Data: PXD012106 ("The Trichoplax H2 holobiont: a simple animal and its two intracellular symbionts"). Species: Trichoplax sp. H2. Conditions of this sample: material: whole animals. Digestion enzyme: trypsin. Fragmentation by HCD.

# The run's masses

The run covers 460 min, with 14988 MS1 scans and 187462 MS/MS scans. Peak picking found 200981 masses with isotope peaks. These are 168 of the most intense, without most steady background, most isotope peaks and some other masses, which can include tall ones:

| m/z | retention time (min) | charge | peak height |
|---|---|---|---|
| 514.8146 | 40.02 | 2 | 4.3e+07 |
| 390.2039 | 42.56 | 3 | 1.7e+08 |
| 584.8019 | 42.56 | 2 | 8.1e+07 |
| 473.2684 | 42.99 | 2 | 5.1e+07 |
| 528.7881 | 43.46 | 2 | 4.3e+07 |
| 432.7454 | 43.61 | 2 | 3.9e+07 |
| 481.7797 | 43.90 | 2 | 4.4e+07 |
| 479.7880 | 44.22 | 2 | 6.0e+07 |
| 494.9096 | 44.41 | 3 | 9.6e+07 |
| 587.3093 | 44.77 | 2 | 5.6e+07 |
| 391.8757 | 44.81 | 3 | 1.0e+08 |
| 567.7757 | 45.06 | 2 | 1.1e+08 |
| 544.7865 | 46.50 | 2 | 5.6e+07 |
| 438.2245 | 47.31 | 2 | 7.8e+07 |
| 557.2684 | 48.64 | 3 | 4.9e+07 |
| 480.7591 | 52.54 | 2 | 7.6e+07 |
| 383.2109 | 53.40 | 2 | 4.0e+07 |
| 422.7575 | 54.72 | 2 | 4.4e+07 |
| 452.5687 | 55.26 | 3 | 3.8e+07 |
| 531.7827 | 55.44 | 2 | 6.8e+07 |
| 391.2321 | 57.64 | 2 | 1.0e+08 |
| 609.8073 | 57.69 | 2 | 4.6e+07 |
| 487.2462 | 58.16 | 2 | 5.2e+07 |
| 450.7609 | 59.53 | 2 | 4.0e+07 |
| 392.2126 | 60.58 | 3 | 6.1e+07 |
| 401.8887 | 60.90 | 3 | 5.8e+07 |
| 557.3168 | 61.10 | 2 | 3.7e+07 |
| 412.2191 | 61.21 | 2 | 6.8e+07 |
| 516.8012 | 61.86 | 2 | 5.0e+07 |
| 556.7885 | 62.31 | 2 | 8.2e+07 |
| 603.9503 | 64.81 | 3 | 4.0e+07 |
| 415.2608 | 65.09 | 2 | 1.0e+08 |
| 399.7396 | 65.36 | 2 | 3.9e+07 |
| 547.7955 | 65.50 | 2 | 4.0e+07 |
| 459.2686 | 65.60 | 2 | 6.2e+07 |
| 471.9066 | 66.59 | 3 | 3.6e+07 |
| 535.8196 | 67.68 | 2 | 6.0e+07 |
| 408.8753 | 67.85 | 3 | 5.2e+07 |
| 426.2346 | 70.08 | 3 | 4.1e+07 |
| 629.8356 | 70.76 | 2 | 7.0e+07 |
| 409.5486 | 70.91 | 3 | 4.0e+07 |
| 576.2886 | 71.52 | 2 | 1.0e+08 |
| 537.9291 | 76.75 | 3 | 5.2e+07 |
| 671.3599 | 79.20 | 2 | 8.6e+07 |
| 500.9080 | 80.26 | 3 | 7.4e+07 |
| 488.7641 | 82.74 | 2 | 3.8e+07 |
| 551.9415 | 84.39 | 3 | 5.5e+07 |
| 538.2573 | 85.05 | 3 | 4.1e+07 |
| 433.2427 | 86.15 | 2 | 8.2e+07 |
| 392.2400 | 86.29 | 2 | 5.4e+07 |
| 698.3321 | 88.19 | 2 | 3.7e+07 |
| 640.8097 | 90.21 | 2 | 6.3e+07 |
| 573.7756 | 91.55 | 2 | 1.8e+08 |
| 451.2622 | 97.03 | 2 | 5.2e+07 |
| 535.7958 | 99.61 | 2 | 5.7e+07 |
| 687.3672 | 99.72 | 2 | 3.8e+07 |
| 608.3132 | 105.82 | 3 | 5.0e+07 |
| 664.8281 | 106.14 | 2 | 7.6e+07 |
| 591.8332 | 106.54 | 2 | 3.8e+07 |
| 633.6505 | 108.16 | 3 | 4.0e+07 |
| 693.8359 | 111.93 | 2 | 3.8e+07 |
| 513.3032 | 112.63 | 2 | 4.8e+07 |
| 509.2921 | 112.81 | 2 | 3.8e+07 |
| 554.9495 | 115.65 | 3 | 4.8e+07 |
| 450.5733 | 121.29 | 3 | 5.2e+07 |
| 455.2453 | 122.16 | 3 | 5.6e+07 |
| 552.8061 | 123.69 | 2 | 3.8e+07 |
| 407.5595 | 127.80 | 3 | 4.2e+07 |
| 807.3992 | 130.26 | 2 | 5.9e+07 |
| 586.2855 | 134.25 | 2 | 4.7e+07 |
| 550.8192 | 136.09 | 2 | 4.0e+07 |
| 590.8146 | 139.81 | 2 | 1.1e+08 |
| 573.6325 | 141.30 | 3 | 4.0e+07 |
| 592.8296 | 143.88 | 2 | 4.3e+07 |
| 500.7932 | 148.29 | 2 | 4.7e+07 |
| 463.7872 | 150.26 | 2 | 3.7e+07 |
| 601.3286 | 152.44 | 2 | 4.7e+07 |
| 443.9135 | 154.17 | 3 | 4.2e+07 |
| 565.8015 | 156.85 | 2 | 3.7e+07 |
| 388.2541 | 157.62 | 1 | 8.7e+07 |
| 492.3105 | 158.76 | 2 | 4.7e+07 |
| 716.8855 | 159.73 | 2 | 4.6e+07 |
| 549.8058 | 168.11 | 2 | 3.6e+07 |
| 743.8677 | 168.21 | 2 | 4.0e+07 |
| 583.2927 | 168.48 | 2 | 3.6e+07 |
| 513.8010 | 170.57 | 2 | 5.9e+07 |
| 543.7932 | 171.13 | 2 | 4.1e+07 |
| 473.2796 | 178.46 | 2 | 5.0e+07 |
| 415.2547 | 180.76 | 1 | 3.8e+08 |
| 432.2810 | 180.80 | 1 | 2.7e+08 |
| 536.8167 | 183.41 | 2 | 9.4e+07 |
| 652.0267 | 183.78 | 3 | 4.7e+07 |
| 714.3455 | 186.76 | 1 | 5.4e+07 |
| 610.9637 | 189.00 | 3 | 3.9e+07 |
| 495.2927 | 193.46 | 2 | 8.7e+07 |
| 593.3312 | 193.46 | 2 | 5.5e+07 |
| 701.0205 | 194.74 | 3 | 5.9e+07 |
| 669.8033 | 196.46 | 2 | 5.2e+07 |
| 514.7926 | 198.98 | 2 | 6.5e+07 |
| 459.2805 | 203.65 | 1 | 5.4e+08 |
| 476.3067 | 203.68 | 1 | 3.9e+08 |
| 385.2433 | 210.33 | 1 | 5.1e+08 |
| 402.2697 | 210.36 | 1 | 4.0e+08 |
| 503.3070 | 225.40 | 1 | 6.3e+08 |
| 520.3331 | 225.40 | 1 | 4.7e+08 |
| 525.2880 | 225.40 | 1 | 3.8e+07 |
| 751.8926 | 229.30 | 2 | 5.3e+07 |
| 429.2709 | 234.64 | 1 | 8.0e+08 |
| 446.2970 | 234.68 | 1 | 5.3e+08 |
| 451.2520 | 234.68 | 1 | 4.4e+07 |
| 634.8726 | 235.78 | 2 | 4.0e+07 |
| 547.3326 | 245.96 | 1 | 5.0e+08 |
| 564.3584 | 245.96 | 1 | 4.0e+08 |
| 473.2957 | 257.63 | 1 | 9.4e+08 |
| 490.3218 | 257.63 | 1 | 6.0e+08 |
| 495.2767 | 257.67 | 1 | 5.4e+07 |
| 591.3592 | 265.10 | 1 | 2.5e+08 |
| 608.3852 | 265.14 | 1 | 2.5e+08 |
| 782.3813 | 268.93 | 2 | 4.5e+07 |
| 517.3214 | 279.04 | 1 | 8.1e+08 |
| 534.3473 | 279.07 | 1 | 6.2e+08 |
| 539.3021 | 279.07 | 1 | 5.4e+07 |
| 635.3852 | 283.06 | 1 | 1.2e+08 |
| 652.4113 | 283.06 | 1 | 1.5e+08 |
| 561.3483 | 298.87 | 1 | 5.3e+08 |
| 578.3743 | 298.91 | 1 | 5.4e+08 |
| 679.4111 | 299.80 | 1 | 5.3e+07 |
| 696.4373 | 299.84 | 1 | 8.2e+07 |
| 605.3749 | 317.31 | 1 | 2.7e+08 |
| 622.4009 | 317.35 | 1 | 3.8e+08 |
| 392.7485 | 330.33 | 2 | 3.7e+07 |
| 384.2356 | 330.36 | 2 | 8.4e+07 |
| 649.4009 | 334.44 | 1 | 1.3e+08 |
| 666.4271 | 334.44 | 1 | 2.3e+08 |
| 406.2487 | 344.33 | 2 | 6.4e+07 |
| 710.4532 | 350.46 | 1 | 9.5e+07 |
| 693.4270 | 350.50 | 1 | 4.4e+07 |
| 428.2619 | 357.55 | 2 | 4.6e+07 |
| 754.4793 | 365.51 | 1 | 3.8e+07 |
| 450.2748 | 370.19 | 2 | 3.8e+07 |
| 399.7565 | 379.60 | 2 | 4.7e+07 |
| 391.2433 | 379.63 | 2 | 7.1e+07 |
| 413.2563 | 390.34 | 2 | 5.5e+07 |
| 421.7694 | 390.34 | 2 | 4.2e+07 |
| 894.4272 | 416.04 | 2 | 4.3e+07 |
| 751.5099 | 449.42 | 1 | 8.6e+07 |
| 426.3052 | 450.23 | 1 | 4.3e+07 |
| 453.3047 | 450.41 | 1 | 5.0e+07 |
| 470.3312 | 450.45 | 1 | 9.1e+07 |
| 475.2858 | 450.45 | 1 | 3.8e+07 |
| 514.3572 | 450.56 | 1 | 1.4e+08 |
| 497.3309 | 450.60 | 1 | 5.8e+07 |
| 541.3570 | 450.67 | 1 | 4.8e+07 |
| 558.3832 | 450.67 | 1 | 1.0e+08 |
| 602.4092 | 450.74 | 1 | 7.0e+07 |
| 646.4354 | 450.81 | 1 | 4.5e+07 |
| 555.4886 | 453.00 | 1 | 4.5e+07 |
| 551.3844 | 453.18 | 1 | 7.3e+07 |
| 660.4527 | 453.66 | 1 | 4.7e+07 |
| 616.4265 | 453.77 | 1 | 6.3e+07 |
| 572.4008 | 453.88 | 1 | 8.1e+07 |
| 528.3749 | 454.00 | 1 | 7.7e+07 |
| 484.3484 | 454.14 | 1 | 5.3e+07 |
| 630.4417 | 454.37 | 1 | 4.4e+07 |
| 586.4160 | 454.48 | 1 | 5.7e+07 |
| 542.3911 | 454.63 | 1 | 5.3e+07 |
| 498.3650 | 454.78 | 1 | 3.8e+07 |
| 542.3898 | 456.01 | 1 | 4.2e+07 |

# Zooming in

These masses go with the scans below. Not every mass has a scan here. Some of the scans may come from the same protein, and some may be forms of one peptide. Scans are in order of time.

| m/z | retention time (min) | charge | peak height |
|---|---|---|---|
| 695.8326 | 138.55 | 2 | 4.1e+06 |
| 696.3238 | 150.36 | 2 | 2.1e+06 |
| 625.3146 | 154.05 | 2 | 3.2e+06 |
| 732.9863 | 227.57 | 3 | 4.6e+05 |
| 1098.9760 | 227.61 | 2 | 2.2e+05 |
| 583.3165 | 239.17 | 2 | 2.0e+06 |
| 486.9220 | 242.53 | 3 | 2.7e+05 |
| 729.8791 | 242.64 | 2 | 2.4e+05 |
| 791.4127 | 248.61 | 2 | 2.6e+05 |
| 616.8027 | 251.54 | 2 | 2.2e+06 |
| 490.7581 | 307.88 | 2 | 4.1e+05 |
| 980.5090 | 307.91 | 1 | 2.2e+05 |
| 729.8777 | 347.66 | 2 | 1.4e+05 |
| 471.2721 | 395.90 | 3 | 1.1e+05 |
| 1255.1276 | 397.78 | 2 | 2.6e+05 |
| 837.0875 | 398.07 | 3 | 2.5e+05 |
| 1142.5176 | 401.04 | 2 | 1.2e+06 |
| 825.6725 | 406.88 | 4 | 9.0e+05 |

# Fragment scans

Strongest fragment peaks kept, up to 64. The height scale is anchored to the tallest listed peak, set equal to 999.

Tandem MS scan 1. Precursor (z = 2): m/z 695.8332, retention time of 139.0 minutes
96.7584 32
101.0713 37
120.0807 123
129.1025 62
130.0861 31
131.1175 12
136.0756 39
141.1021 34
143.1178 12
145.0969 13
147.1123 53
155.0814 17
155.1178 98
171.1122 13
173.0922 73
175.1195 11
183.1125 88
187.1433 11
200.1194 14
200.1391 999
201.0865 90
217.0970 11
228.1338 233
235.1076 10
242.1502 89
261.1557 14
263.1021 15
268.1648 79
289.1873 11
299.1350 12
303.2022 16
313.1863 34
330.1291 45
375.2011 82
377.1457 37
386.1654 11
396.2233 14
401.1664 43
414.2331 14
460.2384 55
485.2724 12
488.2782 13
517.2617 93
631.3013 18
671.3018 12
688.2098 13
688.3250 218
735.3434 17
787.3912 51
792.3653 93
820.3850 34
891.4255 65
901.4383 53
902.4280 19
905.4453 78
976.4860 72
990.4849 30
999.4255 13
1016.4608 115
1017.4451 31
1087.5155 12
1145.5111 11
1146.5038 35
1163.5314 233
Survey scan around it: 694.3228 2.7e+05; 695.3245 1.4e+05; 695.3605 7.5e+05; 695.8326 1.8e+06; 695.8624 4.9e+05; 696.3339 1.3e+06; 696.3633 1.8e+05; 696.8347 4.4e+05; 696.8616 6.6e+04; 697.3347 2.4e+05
Top candidate: NIFDNVGNGPSEK (confident)
Source protein: V-type proton ATPase subunit (TRIADDRAFT_37067, B3RJ29, Trichoplax adhaerens)
Fragment matches: 120.08 imm. F | 129.10 y1-H2O | 130.09 y1-NH3 | 147.11 y1 | 155.08 int(GP) | 200.14 a2 | 228.13 b2 | 235.11 int(FD-CO) | 263.10 int(FD) | 375.20 b3 | 377.15 int(FDN) | 386.17 int(DNVG) | 460.24 y4 | 517.26 y5 | 631.30 y6 | 671.30 y7-NH3 | 688.33 y7 | 787.39 y8 | 901.44 y9 | 999.43 y10-NH3 | 1016.46 y10 | 1145.51 y11-H2O | 1146.50 y11-NH3 | 1163.53 y11
Probable co-eluting peptide: ATLQALGSC(+57.02)LNNK [z=2] - 173.09 b2 | 261.16 y2 | 414.23 b4 | 485.27 b5 | 488.28 y4 | 735.34 y6 | 792.37 y7 | 905.45 y8 | 976.49 y9

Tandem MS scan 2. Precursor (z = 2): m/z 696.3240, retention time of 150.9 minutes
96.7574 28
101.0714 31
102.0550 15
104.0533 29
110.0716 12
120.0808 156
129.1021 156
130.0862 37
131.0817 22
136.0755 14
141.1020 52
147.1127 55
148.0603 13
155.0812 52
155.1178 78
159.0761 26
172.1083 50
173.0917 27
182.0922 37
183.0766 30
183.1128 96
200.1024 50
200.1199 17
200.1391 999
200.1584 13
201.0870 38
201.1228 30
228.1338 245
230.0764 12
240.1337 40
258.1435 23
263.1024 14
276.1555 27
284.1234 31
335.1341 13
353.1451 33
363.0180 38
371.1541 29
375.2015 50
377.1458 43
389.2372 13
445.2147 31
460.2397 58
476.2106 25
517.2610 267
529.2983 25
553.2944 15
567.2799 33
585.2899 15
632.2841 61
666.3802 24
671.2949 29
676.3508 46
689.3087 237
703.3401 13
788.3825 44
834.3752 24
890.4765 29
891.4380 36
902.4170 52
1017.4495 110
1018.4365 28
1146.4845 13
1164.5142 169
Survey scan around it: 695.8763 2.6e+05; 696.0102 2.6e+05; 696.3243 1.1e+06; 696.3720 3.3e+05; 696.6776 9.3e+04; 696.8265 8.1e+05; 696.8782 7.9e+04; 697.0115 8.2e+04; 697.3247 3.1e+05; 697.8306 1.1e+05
Relative to scan 1, this peptide measures about 0.98 Da heavier. The peaks in common include scan 1's b2, b3, y1, y4 and y5. Shifted by that mass: scan 1's y6 to 632.28, y7 to 689.31, y8 to 788.38, y9 to 902.42, y10 to 1017.45.
Top candidate: NIFDNVGN(+0.98)GPSEK (confident)
Source protein: V-type proton ATPase subunit (TRIADDRAFT_37067, B3RJ29, Trichoplax adhaerens)
Fragment matches: 102.06 imm. E | 120.08 imm. F | 129.10 y1-H2O | 130.09 y1-NH3 | 147.11 y1 | 155.08 int(GP) | 200.14 a2 | 228.13 b2 | 230.08 int(DN) | 258.14 y2-H2O | 263.10 int(FD) | 276.16 y2 | 371.15 int(GPSE) | 375.20 b3 | 377.15 int(FDN) | 460.24 y4 | 476.21 int(FDNV) | 517.26 y5 | 632.28 y6 | 671.29 y7-H2O | 689.31 y7 | 703.34 b6 | 788.38 y8 | 902.42 y9 | 1017.45 y10 | 1164.51 y11

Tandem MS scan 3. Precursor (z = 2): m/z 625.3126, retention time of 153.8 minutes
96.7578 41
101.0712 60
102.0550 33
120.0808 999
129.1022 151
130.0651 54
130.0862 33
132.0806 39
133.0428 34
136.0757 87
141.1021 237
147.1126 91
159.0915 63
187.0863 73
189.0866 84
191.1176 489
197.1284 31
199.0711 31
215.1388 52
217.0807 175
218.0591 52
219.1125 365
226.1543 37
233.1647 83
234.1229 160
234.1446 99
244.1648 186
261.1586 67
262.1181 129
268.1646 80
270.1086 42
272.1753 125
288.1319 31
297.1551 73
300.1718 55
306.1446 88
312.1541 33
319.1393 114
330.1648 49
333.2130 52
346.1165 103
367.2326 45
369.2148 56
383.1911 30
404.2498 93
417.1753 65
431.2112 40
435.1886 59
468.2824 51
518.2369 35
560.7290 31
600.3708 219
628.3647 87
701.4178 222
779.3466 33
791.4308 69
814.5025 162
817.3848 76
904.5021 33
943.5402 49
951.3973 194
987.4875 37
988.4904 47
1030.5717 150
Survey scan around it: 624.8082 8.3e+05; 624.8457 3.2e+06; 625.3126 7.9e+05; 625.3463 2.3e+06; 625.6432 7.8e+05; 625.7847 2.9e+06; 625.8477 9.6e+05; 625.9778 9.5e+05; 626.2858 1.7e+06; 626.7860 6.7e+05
Top candidate: C(+57.02)GQLYPDGLVK (leaning)
Source protein: V-type proton ATPase subunit (TRIADDRAFT_37067, B3RJ29, Trichoplax adhaerens), if the peptide is right
Fragment matches: 101.07 imm. Q | 129.10 y1-H2O | 130.09 y1-NH3 | 133.04 a1 | 136.08 imm. Y | 147.11 y1 | 218.06 b2 | 346.12 b3 | 628.36 y6 | 791.43 y7
Probable co-eluting peptide: FASEITPVAVSK [z=2] - 219.11 b2 | 234.14 y2 | 306.14 b3 | 333.21 y3 | 404.25 y4 | 435.19 b4 | 600.37 y6 | 701.42 y7 | 814.50 y8 | 943.54 y9 | 1030.57 y10

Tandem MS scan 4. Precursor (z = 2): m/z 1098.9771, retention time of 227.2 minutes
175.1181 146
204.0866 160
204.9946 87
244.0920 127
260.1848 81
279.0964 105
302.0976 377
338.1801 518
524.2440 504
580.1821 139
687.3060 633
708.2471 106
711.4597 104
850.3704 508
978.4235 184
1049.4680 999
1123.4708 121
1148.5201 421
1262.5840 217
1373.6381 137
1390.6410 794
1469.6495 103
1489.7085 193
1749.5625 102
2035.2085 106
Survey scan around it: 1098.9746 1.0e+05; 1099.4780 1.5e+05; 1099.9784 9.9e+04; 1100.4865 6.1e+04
Top candidate: ADDYDQVQNVAQYYGEYR (confident)
Source protein: V-type proton ATPase subunit (TRIADDRAFT_37067, B3RJ29, Trichoplax adhaerens)
Fragment matches: 175.12 y1 | 244.09 int(DQ) | 279.10 int(DY) | 302.10 b3 | 338.18 y2 | 524.24 y4 | 580.18 b5 | 687.31 y5 | 708.25 b6 | 850.37 y6 | 978.42 y7 | 1049.47 y8 | 1148.52 y9 | 1262.58 y10 | 1390.64 y11 | 1489.71 y12

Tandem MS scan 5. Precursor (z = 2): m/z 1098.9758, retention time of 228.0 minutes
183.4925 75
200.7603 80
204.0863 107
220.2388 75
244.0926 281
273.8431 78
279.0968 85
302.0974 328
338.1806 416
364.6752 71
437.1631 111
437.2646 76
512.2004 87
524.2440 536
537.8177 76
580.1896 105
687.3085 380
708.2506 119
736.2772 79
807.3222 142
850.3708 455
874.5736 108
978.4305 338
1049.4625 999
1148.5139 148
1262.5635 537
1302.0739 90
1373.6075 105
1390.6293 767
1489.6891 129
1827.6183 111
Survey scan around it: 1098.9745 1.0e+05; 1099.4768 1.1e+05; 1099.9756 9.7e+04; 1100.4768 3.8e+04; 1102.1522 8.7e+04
The same precursor as scan 4. The peaks in common include that scan's y4, y5, y6, y7, y8, y10, y11 and y12.
Top candidate: ADDYDQVQNVAQYYGEYR (confident)
Source protein: V-type proton ATPase subunit (TRIADDRAFT_37067, B3RJ29, Trichoplax adhaerens)
Fragment matches: 244.09 int(DQ) | 279.10 int(DY) | 302.10 b3 | 338.18 y2 | 524.24 y4 | 580.19 b5 | 687.31 y5 | 708.25 b6 | 807.32 b7 | 850.37 y6 | 978.43 y7 | 1049.46 y8 | 1262.56 y10 | 1373.61 y11-NH3 | 1390.63 y11 | 1489.69 y12

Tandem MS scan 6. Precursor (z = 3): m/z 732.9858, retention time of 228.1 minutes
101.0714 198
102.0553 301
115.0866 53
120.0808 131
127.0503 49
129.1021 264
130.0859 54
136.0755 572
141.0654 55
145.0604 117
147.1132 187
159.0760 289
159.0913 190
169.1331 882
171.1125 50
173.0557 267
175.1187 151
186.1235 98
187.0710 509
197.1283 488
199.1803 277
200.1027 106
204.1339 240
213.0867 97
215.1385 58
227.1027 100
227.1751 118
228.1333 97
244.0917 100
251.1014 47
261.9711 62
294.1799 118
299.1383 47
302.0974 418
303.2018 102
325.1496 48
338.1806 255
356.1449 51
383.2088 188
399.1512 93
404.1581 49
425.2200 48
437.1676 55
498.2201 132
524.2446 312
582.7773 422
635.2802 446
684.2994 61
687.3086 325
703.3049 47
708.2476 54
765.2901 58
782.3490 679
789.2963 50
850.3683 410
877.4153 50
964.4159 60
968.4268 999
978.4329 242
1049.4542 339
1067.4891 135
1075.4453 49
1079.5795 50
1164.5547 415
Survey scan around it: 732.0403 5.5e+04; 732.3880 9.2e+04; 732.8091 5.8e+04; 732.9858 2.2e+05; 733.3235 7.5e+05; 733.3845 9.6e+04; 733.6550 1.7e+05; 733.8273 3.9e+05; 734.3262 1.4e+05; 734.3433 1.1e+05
Same neutral mass as scan 5, at another charge and at about the same time. Recurring here: that scan's b3, b6, y2, y4, y5, y6, y7 and y8.
Top candidate: ADDYDQVQNVAQYYGEYR (confident)
Source protein: V-type proton ATPase subunit (TRIADDRAFT_37067, B3RJ29, Trichoplax adhaerens)
Fragment matches: 101.07 imm. Q | 102.06 imm. E | 136.08 imm. Y | 159.08 a2 | 175.12 y1 | 187.07 b2 | 302.10 b3 | 338.18 y2 | 524.24 y4 | 687.31 y5 | 708.25 b6 | 789.30 b7-H2O | 850.37 y6 | 978.43 y7 | 1049.45 y8
Probable co-eluting peptide: DGEPVWFGC(+57.02)DVGK [z=2] - 147.11 y1 | 173.06 b2 | 204.13 y2 | 303.20 y3 | 399.15 b4 | 498.22 b5 | 635.28 y6 | 684.30 b6 | 782.35 y7 | 968.43 y8 | 1067.49 y9 | 1164.55 y10

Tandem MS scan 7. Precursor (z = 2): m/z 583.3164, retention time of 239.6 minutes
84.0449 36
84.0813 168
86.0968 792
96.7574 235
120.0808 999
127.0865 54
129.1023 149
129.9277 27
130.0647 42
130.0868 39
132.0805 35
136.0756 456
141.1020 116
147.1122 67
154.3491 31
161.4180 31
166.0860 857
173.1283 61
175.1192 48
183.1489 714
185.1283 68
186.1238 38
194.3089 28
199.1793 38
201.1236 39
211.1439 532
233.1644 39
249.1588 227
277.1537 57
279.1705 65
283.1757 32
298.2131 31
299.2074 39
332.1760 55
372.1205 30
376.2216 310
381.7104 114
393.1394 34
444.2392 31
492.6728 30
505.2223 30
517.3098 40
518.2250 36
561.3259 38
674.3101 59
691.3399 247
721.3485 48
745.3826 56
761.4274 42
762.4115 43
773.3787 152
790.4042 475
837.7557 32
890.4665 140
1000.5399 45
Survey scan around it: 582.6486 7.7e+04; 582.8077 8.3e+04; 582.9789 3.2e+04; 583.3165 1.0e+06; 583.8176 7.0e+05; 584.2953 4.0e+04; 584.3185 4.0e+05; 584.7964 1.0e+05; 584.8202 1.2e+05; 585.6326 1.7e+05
Top candidate: GKIDNYVPIF (confident)
Source protein: V-type proton ATPase subunit (TRIADDRAFT_37067, B3RJ29, Trichoplax adhaerens)
Fragment matches: 84.08 imm. K-NH3 | 86.10 imm. L/I | 120.08 imm. F | 136.08 imm. Y | 166.09 y1 | 183.15 int(PI-CO) | 186.12 b2 | 211.14 int(PI) | 279.17 y2 | 299.21 b3 | 376.22 y3 | 393.14 int(DNY) | 444.24 b8++ | 674.31 b6-NH3 | 691.34 b6 | 762.41 a7 | 773.38 b7-NH3 | 790.40 b7 | 1000.54 b9

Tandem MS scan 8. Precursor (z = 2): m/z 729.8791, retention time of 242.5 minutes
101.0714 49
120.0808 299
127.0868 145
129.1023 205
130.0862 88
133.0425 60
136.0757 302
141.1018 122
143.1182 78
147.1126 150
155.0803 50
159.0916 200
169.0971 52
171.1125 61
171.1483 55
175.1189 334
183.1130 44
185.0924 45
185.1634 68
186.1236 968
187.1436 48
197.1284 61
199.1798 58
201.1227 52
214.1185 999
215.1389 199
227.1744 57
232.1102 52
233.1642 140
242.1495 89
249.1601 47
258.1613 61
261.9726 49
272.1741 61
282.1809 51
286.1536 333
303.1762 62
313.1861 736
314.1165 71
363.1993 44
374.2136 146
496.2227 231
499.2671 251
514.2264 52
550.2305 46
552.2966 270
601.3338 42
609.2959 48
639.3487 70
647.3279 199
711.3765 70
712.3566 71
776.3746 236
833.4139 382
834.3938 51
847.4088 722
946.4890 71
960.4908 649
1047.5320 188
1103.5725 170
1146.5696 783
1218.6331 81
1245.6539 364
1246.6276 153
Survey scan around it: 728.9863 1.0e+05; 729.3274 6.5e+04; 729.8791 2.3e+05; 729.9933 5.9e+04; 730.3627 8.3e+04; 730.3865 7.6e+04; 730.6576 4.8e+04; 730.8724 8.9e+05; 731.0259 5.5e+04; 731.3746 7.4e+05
Top candidate: NVVWIAEC(+57.02)IAQR (confident)
Source protein: V-type proton ATPase subunit (TRIADDRAFT_37067, B3RJ29, Trichoplax adhaerens)
Fragment matches: 101.07 imm. Q | 133.04 imm. C(cam) | 159.09 imm. W | 175.12 y1 | 186.12 a2 | 214.12 b2 | 286.15 y2-NH3 | 303.18 y2 | 313.19 b3 | 374.21 y3 | 499.27 b4 | 647.33 y5 | 776.37 y6 | 847.41 y7 | 960.49 y8 | 1146.57 y9

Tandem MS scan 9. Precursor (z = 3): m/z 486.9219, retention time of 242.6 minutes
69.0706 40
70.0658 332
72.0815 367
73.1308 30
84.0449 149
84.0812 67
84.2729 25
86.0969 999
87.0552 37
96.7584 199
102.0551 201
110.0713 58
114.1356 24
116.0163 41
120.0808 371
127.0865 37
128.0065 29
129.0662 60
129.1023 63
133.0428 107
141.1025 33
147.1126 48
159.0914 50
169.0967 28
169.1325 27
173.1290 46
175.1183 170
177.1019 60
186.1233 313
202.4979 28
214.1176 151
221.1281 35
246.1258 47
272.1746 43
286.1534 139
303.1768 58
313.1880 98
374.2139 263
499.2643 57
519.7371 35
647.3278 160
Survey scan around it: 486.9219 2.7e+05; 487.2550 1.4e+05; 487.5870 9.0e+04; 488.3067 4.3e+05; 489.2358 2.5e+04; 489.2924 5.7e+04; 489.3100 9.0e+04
Same neutral mass as scan 8, in a different charge state and at about the same time. Shared peaks include that scan's b2, b3, b4, y1, y2, y3 and y5.
Top candidate: NVVWIAEC(+57.02)IAQR (confident)
Source protein: V-type proton ATPase subunit (TRIADDRAFT_37067, B3RJ29, Trichoplax adhaerens)
Fragment matches: 72.08 imm. V | 84.04 imm. E-H2O | 86.10 imm. L/I | 87.06 a1 | 102.06 imm. E | 133.04 imm. C(cam) | 159.09 imm. W | 175.12 y1 | 186.12 a2 | 214.12 b2 | 286.15 y2-NH3 | 303.18 y2 | 313.19 b3 | 374.21 y3 | 499.26 b4 | 647.33 y5

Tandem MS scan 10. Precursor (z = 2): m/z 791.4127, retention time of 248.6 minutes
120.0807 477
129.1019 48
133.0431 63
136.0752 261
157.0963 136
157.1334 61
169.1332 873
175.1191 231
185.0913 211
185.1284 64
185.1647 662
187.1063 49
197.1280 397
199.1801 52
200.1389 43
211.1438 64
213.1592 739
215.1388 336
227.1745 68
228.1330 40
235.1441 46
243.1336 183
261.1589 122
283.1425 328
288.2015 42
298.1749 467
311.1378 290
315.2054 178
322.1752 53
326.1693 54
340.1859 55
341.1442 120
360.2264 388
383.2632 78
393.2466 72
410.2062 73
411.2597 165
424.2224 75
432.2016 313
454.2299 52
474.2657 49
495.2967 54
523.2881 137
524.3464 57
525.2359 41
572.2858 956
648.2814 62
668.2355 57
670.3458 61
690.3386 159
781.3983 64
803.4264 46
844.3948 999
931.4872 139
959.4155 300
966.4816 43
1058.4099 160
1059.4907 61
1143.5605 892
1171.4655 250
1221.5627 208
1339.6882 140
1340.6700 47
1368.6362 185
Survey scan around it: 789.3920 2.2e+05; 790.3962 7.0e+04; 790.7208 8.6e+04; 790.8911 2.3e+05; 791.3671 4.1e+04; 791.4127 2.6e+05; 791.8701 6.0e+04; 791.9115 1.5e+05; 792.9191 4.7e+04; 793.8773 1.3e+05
Top candidate: EIPVPDQITDIADR (confident)
Source protein: Large ribosomal subunit protein mL38 (TRIADDRAFT_55510, B3RV34, Trichoplax adhaerens)
Fragment matches: 175.12 y1 | 215.14 a2 | 243.13 b2 | 322.18 b3-H2O | 340.19 b3 | 341.14 int(PDQ) | 454.23 int(PDQI) | 474.27 y4 | 572.29 y10++ | 670.35 y12++ | 690.34 y6 | 803.43 y7 | 931.49 y8 | 1143.56 y10 | 1339.69 y12
Probable co-eluting peptide: VLFYVDPVSEPC(+57.02)R [z=2] - 213.16 b2 | 360.23 b3 | 432.20 y3 | 523.29 b4 | 648.28 y5 | 844.39 y7 | 1221.56 y10

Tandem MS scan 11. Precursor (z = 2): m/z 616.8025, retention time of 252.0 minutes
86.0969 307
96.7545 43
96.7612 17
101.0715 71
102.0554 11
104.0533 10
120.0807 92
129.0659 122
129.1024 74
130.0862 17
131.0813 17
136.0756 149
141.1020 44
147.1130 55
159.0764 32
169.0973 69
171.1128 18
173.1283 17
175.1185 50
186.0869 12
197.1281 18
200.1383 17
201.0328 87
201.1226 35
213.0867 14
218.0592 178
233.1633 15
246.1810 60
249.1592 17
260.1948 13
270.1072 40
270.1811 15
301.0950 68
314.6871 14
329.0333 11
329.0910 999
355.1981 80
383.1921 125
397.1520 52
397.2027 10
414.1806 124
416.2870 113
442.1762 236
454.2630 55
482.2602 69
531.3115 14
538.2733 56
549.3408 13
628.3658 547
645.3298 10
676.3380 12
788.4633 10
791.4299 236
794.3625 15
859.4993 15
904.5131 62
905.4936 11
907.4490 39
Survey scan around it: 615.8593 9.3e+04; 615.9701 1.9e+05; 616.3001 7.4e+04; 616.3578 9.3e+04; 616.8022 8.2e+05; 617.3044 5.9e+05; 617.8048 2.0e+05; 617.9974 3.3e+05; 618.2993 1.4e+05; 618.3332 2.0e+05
Top candidate: C(+39.99)GQLYPDGLVK (leaning)
Source protein: V-type proton ATPase subunit (TRIADDRAFT_37067, B3RJ29, Trichoplax adhaerens), if the peptide is right
Fragment matches: 86.10 imm. L/I | 101.07 imm. Q | 129.10 y1-H2O | 130.09 y1-NH3 | 136.08 imm. Y | 147.11 y1 | 171.11 int(GL) | 186.09 int(GQ) | 201.03 b2 | 213.09 int(PD) | 246.18 y2 | 270.11 int(PDG) | 270.18 int(GLV) | 301.10 a3 | 314.69 y6++ | 329.09 b3 | 383.19 int(PDGL) | 414.18 a4 | 416.29 y4 | 442.18 b4 | 482.26 int(PDGLV) | 531.31 y5 | 628.37 y6 | 791.43 y7 | 904.51 y8

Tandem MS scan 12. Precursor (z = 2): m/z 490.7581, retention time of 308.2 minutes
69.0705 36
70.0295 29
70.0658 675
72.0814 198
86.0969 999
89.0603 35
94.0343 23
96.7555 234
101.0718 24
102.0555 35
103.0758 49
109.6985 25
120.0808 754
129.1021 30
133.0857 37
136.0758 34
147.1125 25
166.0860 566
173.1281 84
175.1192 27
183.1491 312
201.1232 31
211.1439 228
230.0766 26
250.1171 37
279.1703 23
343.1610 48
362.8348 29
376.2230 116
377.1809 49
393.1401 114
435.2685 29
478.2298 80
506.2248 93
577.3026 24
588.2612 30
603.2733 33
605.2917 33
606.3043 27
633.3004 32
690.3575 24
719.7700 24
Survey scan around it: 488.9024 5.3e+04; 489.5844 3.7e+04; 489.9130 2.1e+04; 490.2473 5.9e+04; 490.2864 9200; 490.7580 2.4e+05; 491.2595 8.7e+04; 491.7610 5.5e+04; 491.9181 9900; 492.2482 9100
Relative to scan 7, the neutral mass is about 185.12 Da lighter. Shared peaks include that scan's y1, y2 and y3. Moved by the same mass: scan 7's b6 to 506.22 (b4 here), b7 to 605.29 (b5 here).
Top candidate: IDNYVPIF (fairly confident)
Source protein: V-type proton ATPase subunit (TRIADDRAFT_37067, B3RJ29, Trichoplax adhaerens)
Fragment matches: 70.07 imm. P | 72.08 imm. V | 86.10 imm. L/I | 120.08 imm. F | 136.08 imm. Y | 166.09 y1 | 183.15 int(PI-CO) | 201.12 a2 | 211.14 int(PI) | 230.08 int(DN) | 279.17 y2 | 343.16 b3 | 376.22 y3 | 377.18 int(NYV) | 393.14 int(DNY) | 478.23 a4 | 506.22 b4 | 588.26 b5-NH3 | 605.29 b5

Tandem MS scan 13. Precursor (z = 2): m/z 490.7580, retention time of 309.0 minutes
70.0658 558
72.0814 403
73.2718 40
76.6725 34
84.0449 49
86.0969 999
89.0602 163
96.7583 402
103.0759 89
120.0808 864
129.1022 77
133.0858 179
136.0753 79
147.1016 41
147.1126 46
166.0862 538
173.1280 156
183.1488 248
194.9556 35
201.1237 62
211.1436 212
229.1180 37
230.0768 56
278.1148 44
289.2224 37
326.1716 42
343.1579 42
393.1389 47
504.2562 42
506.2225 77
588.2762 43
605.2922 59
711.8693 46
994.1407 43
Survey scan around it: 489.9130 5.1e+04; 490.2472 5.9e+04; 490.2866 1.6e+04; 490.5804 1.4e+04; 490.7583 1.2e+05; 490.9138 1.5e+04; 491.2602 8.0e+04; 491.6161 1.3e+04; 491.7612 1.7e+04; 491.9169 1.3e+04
The same precursor as scan 12. Recurring here: that scan's b3, b4, b5 and y1.
Top candidate: IDNYVPIF (fairly confident)
Source protein: V-type proton ATPase subunit (TRIADDRAFT_37067, B3RJ29, Trichoplax adhaerens)
Fragment matches: 70.07 imm. P | 72.08 imm. V | 86.10 imm. L/I | 120.08 imm. F | 136.08 imm. Y | 166.09 y1 | 183.15 int(PI-CO) | 201.12 a2 | 211.14 int(PI) | 229.12 b2 | 230.08 int(DN) | 278.11 int(NY) | 343.16 b3 | 393.14 int(DNY) | 506.22 b4 | 605.29 b5

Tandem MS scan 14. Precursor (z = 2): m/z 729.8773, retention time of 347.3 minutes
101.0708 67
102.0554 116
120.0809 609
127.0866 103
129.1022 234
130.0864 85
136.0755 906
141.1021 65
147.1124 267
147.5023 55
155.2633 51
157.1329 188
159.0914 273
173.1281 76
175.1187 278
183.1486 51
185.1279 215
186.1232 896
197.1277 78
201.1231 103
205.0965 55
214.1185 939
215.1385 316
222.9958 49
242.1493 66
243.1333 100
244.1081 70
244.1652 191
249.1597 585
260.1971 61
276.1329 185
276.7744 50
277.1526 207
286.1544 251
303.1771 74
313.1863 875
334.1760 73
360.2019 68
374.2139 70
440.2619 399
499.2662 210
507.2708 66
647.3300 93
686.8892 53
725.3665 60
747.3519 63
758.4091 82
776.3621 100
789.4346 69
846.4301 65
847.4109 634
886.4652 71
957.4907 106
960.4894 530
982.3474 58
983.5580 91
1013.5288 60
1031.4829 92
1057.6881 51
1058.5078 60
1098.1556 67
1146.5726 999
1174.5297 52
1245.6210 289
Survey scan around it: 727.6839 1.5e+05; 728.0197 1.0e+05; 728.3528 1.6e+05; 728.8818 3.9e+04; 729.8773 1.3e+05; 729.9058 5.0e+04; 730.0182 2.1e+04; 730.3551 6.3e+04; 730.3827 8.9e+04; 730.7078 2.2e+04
The same precursor as scan 8, but 105 min later. The peaks in common include scan 8's b4, y1, y2, y3, y5, y7, y8 and y9.
Top candidate: NVVWIAEC(+57.02)IAQR (confident)
Source protein: V-type proton ATPase subunit (TRIADDRAFT_37067, B3RJ29, Trichoplax adhaerens)
Fragment matches: 101.07 imm. Q | 102.06 imm. E | 157.13 int(IA-CO) | 159.09 imm. W | 175.12 y1 | 185.13 int(IA) | 186.12 a2 | 214.12 b2 | 286.15 y2-NH3 | 303.18 y2 | 313.19 b3 | 374.21 y3 | 499.27 b4 | 647.33 y5 | 847.41 y7 | 960.49 y8 | 1146.57 y9

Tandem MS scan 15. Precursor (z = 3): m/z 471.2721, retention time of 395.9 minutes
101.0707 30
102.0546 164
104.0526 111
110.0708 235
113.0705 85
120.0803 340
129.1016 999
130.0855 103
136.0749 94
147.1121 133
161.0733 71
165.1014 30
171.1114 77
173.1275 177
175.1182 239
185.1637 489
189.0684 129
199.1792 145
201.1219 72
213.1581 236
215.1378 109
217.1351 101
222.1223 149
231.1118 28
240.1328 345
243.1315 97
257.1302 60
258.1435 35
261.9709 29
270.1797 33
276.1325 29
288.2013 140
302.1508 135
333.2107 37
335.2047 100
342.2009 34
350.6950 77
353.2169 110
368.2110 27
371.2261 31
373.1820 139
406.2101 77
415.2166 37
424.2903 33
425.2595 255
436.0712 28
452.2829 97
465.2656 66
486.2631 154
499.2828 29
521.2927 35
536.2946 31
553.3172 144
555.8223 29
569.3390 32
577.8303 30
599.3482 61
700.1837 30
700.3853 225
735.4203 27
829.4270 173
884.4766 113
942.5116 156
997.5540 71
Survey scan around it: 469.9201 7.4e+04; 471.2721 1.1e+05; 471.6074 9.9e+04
Top candidate: EKLVIEFQHLR (confident)
Source protein: V-type proton ATPase subunit (TRIADDRAFT_37067, B3RJ29, Trichoplax adhaerens)
Fragment matches: 101.07 imm. Q | 102.05 a1 | 110.07 imm. H | 120.08 imm. F | 175.12 y1 | 240.13 b2-H2O | 258.14 b2 | 288.20 y2 | 342.20 int(VIE) | 350.70 y5++ | 353.22 b3-H2O | 371.23 b3 | 406.21 y6-H2O++ | 415.22 y6++ | 425.26 y3 | 452.28 b4-H2O | 465.27 prec-H2O+++ | 521.29 y8++ | 536.29 y4-NH3 | 553.32 y4 | 577.83 y9++ | 700.39 y5 | 829.43 y6 | 942.51 y7

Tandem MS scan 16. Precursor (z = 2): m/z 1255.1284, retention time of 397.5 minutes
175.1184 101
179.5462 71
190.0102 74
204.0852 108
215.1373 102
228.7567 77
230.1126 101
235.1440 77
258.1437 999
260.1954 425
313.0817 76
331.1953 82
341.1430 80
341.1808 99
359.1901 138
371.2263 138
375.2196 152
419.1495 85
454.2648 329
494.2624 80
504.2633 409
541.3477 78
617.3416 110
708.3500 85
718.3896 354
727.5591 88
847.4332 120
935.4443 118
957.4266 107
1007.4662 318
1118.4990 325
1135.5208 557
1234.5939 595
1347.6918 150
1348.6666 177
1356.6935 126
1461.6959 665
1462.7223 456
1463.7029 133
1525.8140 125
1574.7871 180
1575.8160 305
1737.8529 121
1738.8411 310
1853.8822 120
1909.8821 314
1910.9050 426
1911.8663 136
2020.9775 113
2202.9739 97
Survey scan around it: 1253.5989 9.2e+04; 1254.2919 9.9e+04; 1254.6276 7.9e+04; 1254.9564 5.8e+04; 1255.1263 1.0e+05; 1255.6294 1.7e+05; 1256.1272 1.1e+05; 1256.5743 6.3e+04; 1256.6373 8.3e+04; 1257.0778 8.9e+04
Top candidate: SGILTQGDYLNLVQC(+57.02)ETLEDLK (confident)
Source protein: V-type proton ATPase subunit (TRIADDRAFT_37067, B3RJ29, Trichoplax adhaerens)
Fragment matches: 215.14 int(LT) | 230.11 int(TQ) | 258.14 b3 | 260.20 y2 | 371.23 b4 | 375.22 y3 | 454.26 b5-H2O | 504.26 y4 | 617.34 y5 | 718.39 y6 | 847.43 y7 | 935.44 b9 | 1007.47 y8 | 1118.50 y9-NH3 | 1135.52 y9 | 1234.59 y10 | 1347.69 y11 | 1356.69 b13-H2O | 1461.70 y12 | 1574.79 y13 | 1737.85 y14 | 1909.88 y16 | 2020.98 y17-NH3

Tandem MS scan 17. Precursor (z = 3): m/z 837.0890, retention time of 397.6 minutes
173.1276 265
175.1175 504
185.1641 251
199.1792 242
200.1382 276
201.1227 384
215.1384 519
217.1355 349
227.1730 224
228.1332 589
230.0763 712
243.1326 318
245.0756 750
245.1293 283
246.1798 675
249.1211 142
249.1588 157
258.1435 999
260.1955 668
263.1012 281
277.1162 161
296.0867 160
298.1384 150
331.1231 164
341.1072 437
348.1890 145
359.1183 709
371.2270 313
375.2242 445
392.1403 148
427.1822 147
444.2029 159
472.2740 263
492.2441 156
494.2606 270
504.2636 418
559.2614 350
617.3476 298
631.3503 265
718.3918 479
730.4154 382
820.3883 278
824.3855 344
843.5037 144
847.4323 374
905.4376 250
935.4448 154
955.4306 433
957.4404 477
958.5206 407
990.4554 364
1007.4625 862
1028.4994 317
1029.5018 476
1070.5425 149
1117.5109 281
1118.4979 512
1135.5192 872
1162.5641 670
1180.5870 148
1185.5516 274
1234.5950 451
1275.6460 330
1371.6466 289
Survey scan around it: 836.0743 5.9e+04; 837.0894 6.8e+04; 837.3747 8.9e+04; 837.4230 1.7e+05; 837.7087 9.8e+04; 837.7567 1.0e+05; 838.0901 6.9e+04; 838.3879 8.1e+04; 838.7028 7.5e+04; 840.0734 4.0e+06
The same neutral mass as scan 16, at another charge and at about the same time. Recurring here: that scan's y3, y4, y5, y6, y7, y8, y9 and y10.
Top candidate: SGILTQGDYLNLVQC(+57.02)ETLEDLK (confident)
Source protein: V-type proton ATPase subunit (TRIADDRAFT_37067, B3RJ29, Trichoplax adhaerens)
Fragment matches: 258.14 b3 | 260.20 y2 | 371.23 b4 | 375.22 y3 | 472.27 b5 | 504.26 y4 | 559.26 y9-H2O++ | 617.35 y5 | 718.39 y6 | 847.43 y7 | 935.44 b9 | 990.46 y8-NH3 | 1007.46 y8 | 1117.51 y9-H2O | 1118.50 y9-NH3 | 1135.52 y9 | 1162.56 b11 | 1234.60 y10 | 1275.65 b12

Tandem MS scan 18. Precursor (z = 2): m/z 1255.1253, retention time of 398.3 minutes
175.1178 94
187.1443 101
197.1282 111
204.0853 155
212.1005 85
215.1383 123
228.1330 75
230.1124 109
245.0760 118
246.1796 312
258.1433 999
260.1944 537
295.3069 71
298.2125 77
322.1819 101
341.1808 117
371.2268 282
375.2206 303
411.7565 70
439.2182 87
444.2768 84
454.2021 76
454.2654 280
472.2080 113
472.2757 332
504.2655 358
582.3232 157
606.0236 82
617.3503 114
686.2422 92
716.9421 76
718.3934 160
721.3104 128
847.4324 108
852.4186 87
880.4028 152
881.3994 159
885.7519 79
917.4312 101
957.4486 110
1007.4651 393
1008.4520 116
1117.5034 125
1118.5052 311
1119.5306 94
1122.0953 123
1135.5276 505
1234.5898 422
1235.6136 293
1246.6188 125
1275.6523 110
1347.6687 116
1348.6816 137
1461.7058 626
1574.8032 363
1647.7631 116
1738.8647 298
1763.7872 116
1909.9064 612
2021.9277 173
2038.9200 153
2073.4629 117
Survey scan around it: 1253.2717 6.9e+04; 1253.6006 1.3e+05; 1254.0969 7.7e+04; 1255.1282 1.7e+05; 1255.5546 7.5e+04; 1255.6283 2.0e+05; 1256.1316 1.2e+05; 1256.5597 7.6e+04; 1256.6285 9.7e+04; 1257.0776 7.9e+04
The same precursor as scan 16. Shared peaks include scan 16's y7, y8, y9, y10, y11, y12, y13 and y16.
Top candidate: SGILTQGDYLNLVQC(+57.02)ETLEDLK (confident)
Source protein: V-type proton ATPase subunit (TRIADDRAFT_37067, B3RJ29, Trichoplax adhaerens)
Fragment matches: 187.14 int(LT-CO) | 197.13 int(LT-H2O) | 212.10 int(TQ-H2O) | 215.14 int(LT) | 228.13 int(LN) | 230.11 int(TQ) | 245.08 int(ED) | 258.14 b3 | 260.19 y2 | 371.23 b4 | 375.22 y3 | 444.28 a5 | 454.27 b5-H2O | 472.28 b5 | 504.27 y4 | 582.32 b6-H2O | 617.35 y5 | 718.39 y6 | 847.43 y7 | 917.43 b9-H2O | 1007.47 y8 | 1117.50 y9-H2O | 1118.51 y9-NH3 | 1135.53 y9 | 1234.59 y10 | 1246.62 prec-NH3++ | 1275.65 b12 | 1347.67 y11 | 1348.68 y11 M+1 | 1461.71 y12 | 1574.80 y13 | 1909.91 y16

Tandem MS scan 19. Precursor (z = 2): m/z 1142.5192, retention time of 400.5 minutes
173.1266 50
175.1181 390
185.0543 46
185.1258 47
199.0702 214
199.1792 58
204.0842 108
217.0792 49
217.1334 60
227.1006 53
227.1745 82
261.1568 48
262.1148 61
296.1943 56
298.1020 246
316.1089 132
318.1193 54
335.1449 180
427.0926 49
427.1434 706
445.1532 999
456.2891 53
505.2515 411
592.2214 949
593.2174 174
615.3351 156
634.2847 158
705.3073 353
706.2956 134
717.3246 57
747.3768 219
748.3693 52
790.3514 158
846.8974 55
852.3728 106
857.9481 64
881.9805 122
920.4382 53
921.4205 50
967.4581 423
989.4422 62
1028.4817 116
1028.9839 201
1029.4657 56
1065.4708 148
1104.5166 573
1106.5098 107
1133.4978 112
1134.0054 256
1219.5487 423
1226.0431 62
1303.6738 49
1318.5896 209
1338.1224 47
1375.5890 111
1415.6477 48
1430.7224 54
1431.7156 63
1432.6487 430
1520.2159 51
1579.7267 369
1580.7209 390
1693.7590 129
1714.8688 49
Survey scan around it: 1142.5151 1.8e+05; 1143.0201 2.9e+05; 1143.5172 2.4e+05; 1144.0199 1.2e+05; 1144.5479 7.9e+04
Top candidate: (+42.01)-ADSEFLFNVDHGYLEGLC(+57.02)R (confident)
Source protein: V-type proton ATPase subunit (TRIADDRAFT_37067, B3RJ29, Trichoplax adhaerens)
Fragment matches: 175.12 y1 | 199.07 int(SE-H2O) | 217.08 int(SE) | 261.16 int(FL) | 262.11 int(FN) | 298.10 b3-H2O | 316.11 b3 | 318.12 y2-NH3 | 335.14 y2 | 427.14 b4-H2O | 445.15 b4 | 505.25 y4 | 592.22 b5 | 634.28 y5 | 705.31 b6 | 747.38 y6 | 790.35 y13++ | 846.90 y14++ | 852.37 b7 | 920.44 y15++ | 967.46 y8 | 1028.48 y17++ | 1028.98 y17++ M+1 | 1065.47 b9 | 1104.52 y9 | 1133.50 prec-H2O++ | 1134.01 prec-NH3++ | 1219.55 y10 | 1318.59 y11 | 1415.65 y12-NH3 | 1432.65 y12 | 1579.73 y13 | 1580.72 y13 M+1

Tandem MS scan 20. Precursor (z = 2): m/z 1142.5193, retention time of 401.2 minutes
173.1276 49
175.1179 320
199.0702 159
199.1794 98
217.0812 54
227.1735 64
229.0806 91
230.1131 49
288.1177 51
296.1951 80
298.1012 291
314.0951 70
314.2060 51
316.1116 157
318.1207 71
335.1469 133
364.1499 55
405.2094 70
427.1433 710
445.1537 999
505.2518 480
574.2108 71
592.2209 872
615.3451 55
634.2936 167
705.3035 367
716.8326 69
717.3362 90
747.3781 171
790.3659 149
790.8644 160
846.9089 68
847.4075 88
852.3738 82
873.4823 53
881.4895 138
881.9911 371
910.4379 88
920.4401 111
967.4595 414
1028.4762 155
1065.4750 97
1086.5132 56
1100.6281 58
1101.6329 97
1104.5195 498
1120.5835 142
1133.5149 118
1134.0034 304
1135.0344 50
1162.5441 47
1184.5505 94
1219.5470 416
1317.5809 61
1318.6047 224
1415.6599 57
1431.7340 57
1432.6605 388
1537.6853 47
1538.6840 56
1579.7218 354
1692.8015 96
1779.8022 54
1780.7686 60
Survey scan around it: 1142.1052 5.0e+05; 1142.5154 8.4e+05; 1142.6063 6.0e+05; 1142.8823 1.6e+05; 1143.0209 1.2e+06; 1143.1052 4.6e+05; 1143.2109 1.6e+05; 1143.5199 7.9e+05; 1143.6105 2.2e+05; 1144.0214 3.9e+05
The same precursor as scan 19. Recurring here: that scan's y10, y11, y12, y13, y13++, y14++, y15++ and y17++.
Top candidate: (+42.01)-ADSEFLFNVDHGYLEGLC(+57.02)R (confident)
Source protein: V-type proton ATPase subunit (TRIADDRAFT_37067, B3RJ29, Trichoplax adhaerens)
Fragment matches: 175.12 y1 | 199.07 int(SE-H2O) | 217.08 int(SE) | 229.08 b2 | 288.12 a3 | 298.10 b3-H2O | 316.11 b3 | 318.12 y2-NH3 | 335.15 y2 | 364.15 int(SEF) | 427.14 b4-H2O | 445.15 b4 | 505.25 y4 | 574.21 b5-H2O | 592.22 b5 | 634.29 y5 | 705.30 b6 | 716.83 y12++ | 717.34 y12++ M+1 | 747.38 y6 | 790.37 y13++ | 790.86 y13++ M+1 | 846.91 y14++ | 847.41 y14++ M+1 | 852.37 b7 | 910.44 y7 | 920.44 y15++ | 967.46 y8 | 1028.48 y17++ | 1065.48 b9 | 1086.51 y9-H2O | 1104.52 y9 | 1133.51 prec-H2O++ | 1134.00 prec-NH3++ | 1219.55 y10 | 1318.60 y11 | 1432.66 y12 | 1579.72 y13 | 1692.80 y14

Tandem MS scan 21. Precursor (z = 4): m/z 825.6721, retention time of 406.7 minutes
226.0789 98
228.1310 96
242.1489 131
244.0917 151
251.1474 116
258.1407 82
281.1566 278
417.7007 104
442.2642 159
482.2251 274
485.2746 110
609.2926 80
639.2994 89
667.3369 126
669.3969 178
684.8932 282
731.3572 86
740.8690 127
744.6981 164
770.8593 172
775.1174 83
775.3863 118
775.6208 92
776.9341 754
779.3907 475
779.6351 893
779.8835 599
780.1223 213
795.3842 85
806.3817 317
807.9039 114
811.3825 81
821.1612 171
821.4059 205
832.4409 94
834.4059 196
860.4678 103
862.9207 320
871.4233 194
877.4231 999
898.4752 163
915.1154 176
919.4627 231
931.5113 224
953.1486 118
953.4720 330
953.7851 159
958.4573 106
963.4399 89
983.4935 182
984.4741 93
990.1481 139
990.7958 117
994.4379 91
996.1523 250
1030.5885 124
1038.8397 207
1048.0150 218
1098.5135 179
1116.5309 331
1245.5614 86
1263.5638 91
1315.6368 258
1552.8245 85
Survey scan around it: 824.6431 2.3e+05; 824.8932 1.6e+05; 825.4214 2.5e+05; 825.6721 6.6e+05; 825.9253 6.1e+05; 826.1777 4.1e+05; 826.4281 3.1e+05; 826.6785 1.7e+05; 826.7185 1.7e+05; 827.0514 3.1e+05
Top candidate: LHLQSTDYGTFLQNEPSPLQVATIDDKLR (fairly confident); else AIKENLPTAEHEQLLATTFIDEASDRTER selected as M+1 (doubtful)
Source protein: V-type proton ATPase subunit (TRIADDRAFT_37067, B3RJ29, Trichoplax adhaerens)
Fragment matches, taking the likeliest candidate: 251.15 b2 | 281.16 b5-H2O++ | 684.89 y12++ | 776.93 y14++ | 795.38 b7 | 821.16 prec-H2O++++ | 821.41 prec-NH3++++ | 832.44 y15-H2O++ | 860.47 y7 | 898.48 y16++ | 931.51 y8 | 958.46 b8 | 1030.59 y9 | 1098.51 b10-H2O | 1116.53 b10 | 1245.56 b11-H2O

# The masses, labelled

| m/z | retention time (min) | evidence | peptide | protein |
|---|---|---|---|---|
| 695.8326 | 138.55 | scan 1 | NIFDNVGNGPSEK | V-type proton ATPase subunit (B3RJ29) |
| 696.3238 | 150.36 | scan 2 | NIFDNVGN(+0.98)GPSEK | V-type proton ATPase subunit (B3RJ29) |
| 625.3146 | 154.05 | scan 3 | C(+57.02)GQLYPDGLVK (uncertain) | V-type proton ATPase subunit (B3RJ29), if the peptide is right |
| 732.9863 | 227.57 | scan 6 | ADDYDQVQNVAQYYGEYR | V-type proton ATPase subunit (B3RJ29) |
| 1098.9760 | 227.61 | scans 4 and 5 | ADDYDQVQNVAQYYGEYR | V-type proton ATPase subunit (B3RJ29) |
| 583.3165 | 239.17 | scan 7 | GKIDNYVPIF | V-type proton ATPase subunit (B3RJ29) |
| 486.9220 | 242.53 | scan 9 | NVVWIAEC(+57.02)IAQR | V-type proton ATPase subunit (B3RJ29) |
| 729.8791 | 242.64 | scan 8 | NVVWIAEC(+57.02)IAQR | V-type proton ATPase subunit (B3RJ29) |
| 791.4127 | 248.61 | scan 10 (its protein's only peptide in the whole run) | EIPVPDQITDIADR | Large ribosomal subunit protein mL38 (B3RV34) (rests on one peptide) |
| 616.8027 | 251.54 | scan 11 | C(+39.99)GQLYPDGLVK (uncertain) | V-type proton ATPase subunit (B3RJ29), if the peptide is right |
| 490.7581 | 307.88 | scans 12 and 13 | IDNYVPIF | V-type proton ATPase subunit (B3RJ29) |
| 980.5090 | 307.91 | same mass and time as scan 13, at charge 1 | IDNYVPIF | V-type proton ATPase subunit (B3RJ29) |
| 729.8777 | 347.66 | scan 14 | NVVWIAEC(+57.02)IAQR | V-type proton ATPase subunit (B3RJ29) |
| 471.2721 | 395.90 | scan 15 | EKLVIEFQHLR | V-type proton ATPase subunit (B3RJ29) |
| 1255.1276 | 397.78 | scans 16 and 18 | SGILTQGDYLNLVQC(+57.02)ETLEDLK | V-type proton ATPase subunit (B3RJ29) |
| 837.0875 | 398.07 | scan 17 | SGILTQGDYLNLVQC(+57.02)ETLEDLK | V-type proton ATPase subunit (B3RJ29) |
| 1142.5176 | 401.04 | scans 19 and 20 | (+42.01)-ADSEFLFNVDHGYLEGLC(+57.02)R | V-type proton ATPase subunit (B3RJ29) |
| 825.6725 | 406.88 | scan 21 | LHLQSTDYGTFLQNEPSPLQVATIDDKLR | V-type proton ATPase subunit (B3RJ29) |

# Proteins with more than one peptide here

- Scans 1, 2, 4, 5, 6, 7, 8, 9, 12, 13, 14, 15, 16, 17, 18, 19, 20 and 21: 9 peptides of V-type proton ATPase subunit (TRIADDRAFT_37067, B3RJ29, Trichoplax adhaerens). These scans cover residues 2-20, 24-85, 257-287, 327-338 and 341-350 of its 350 residues. Scans 3 and 11 may belong here too.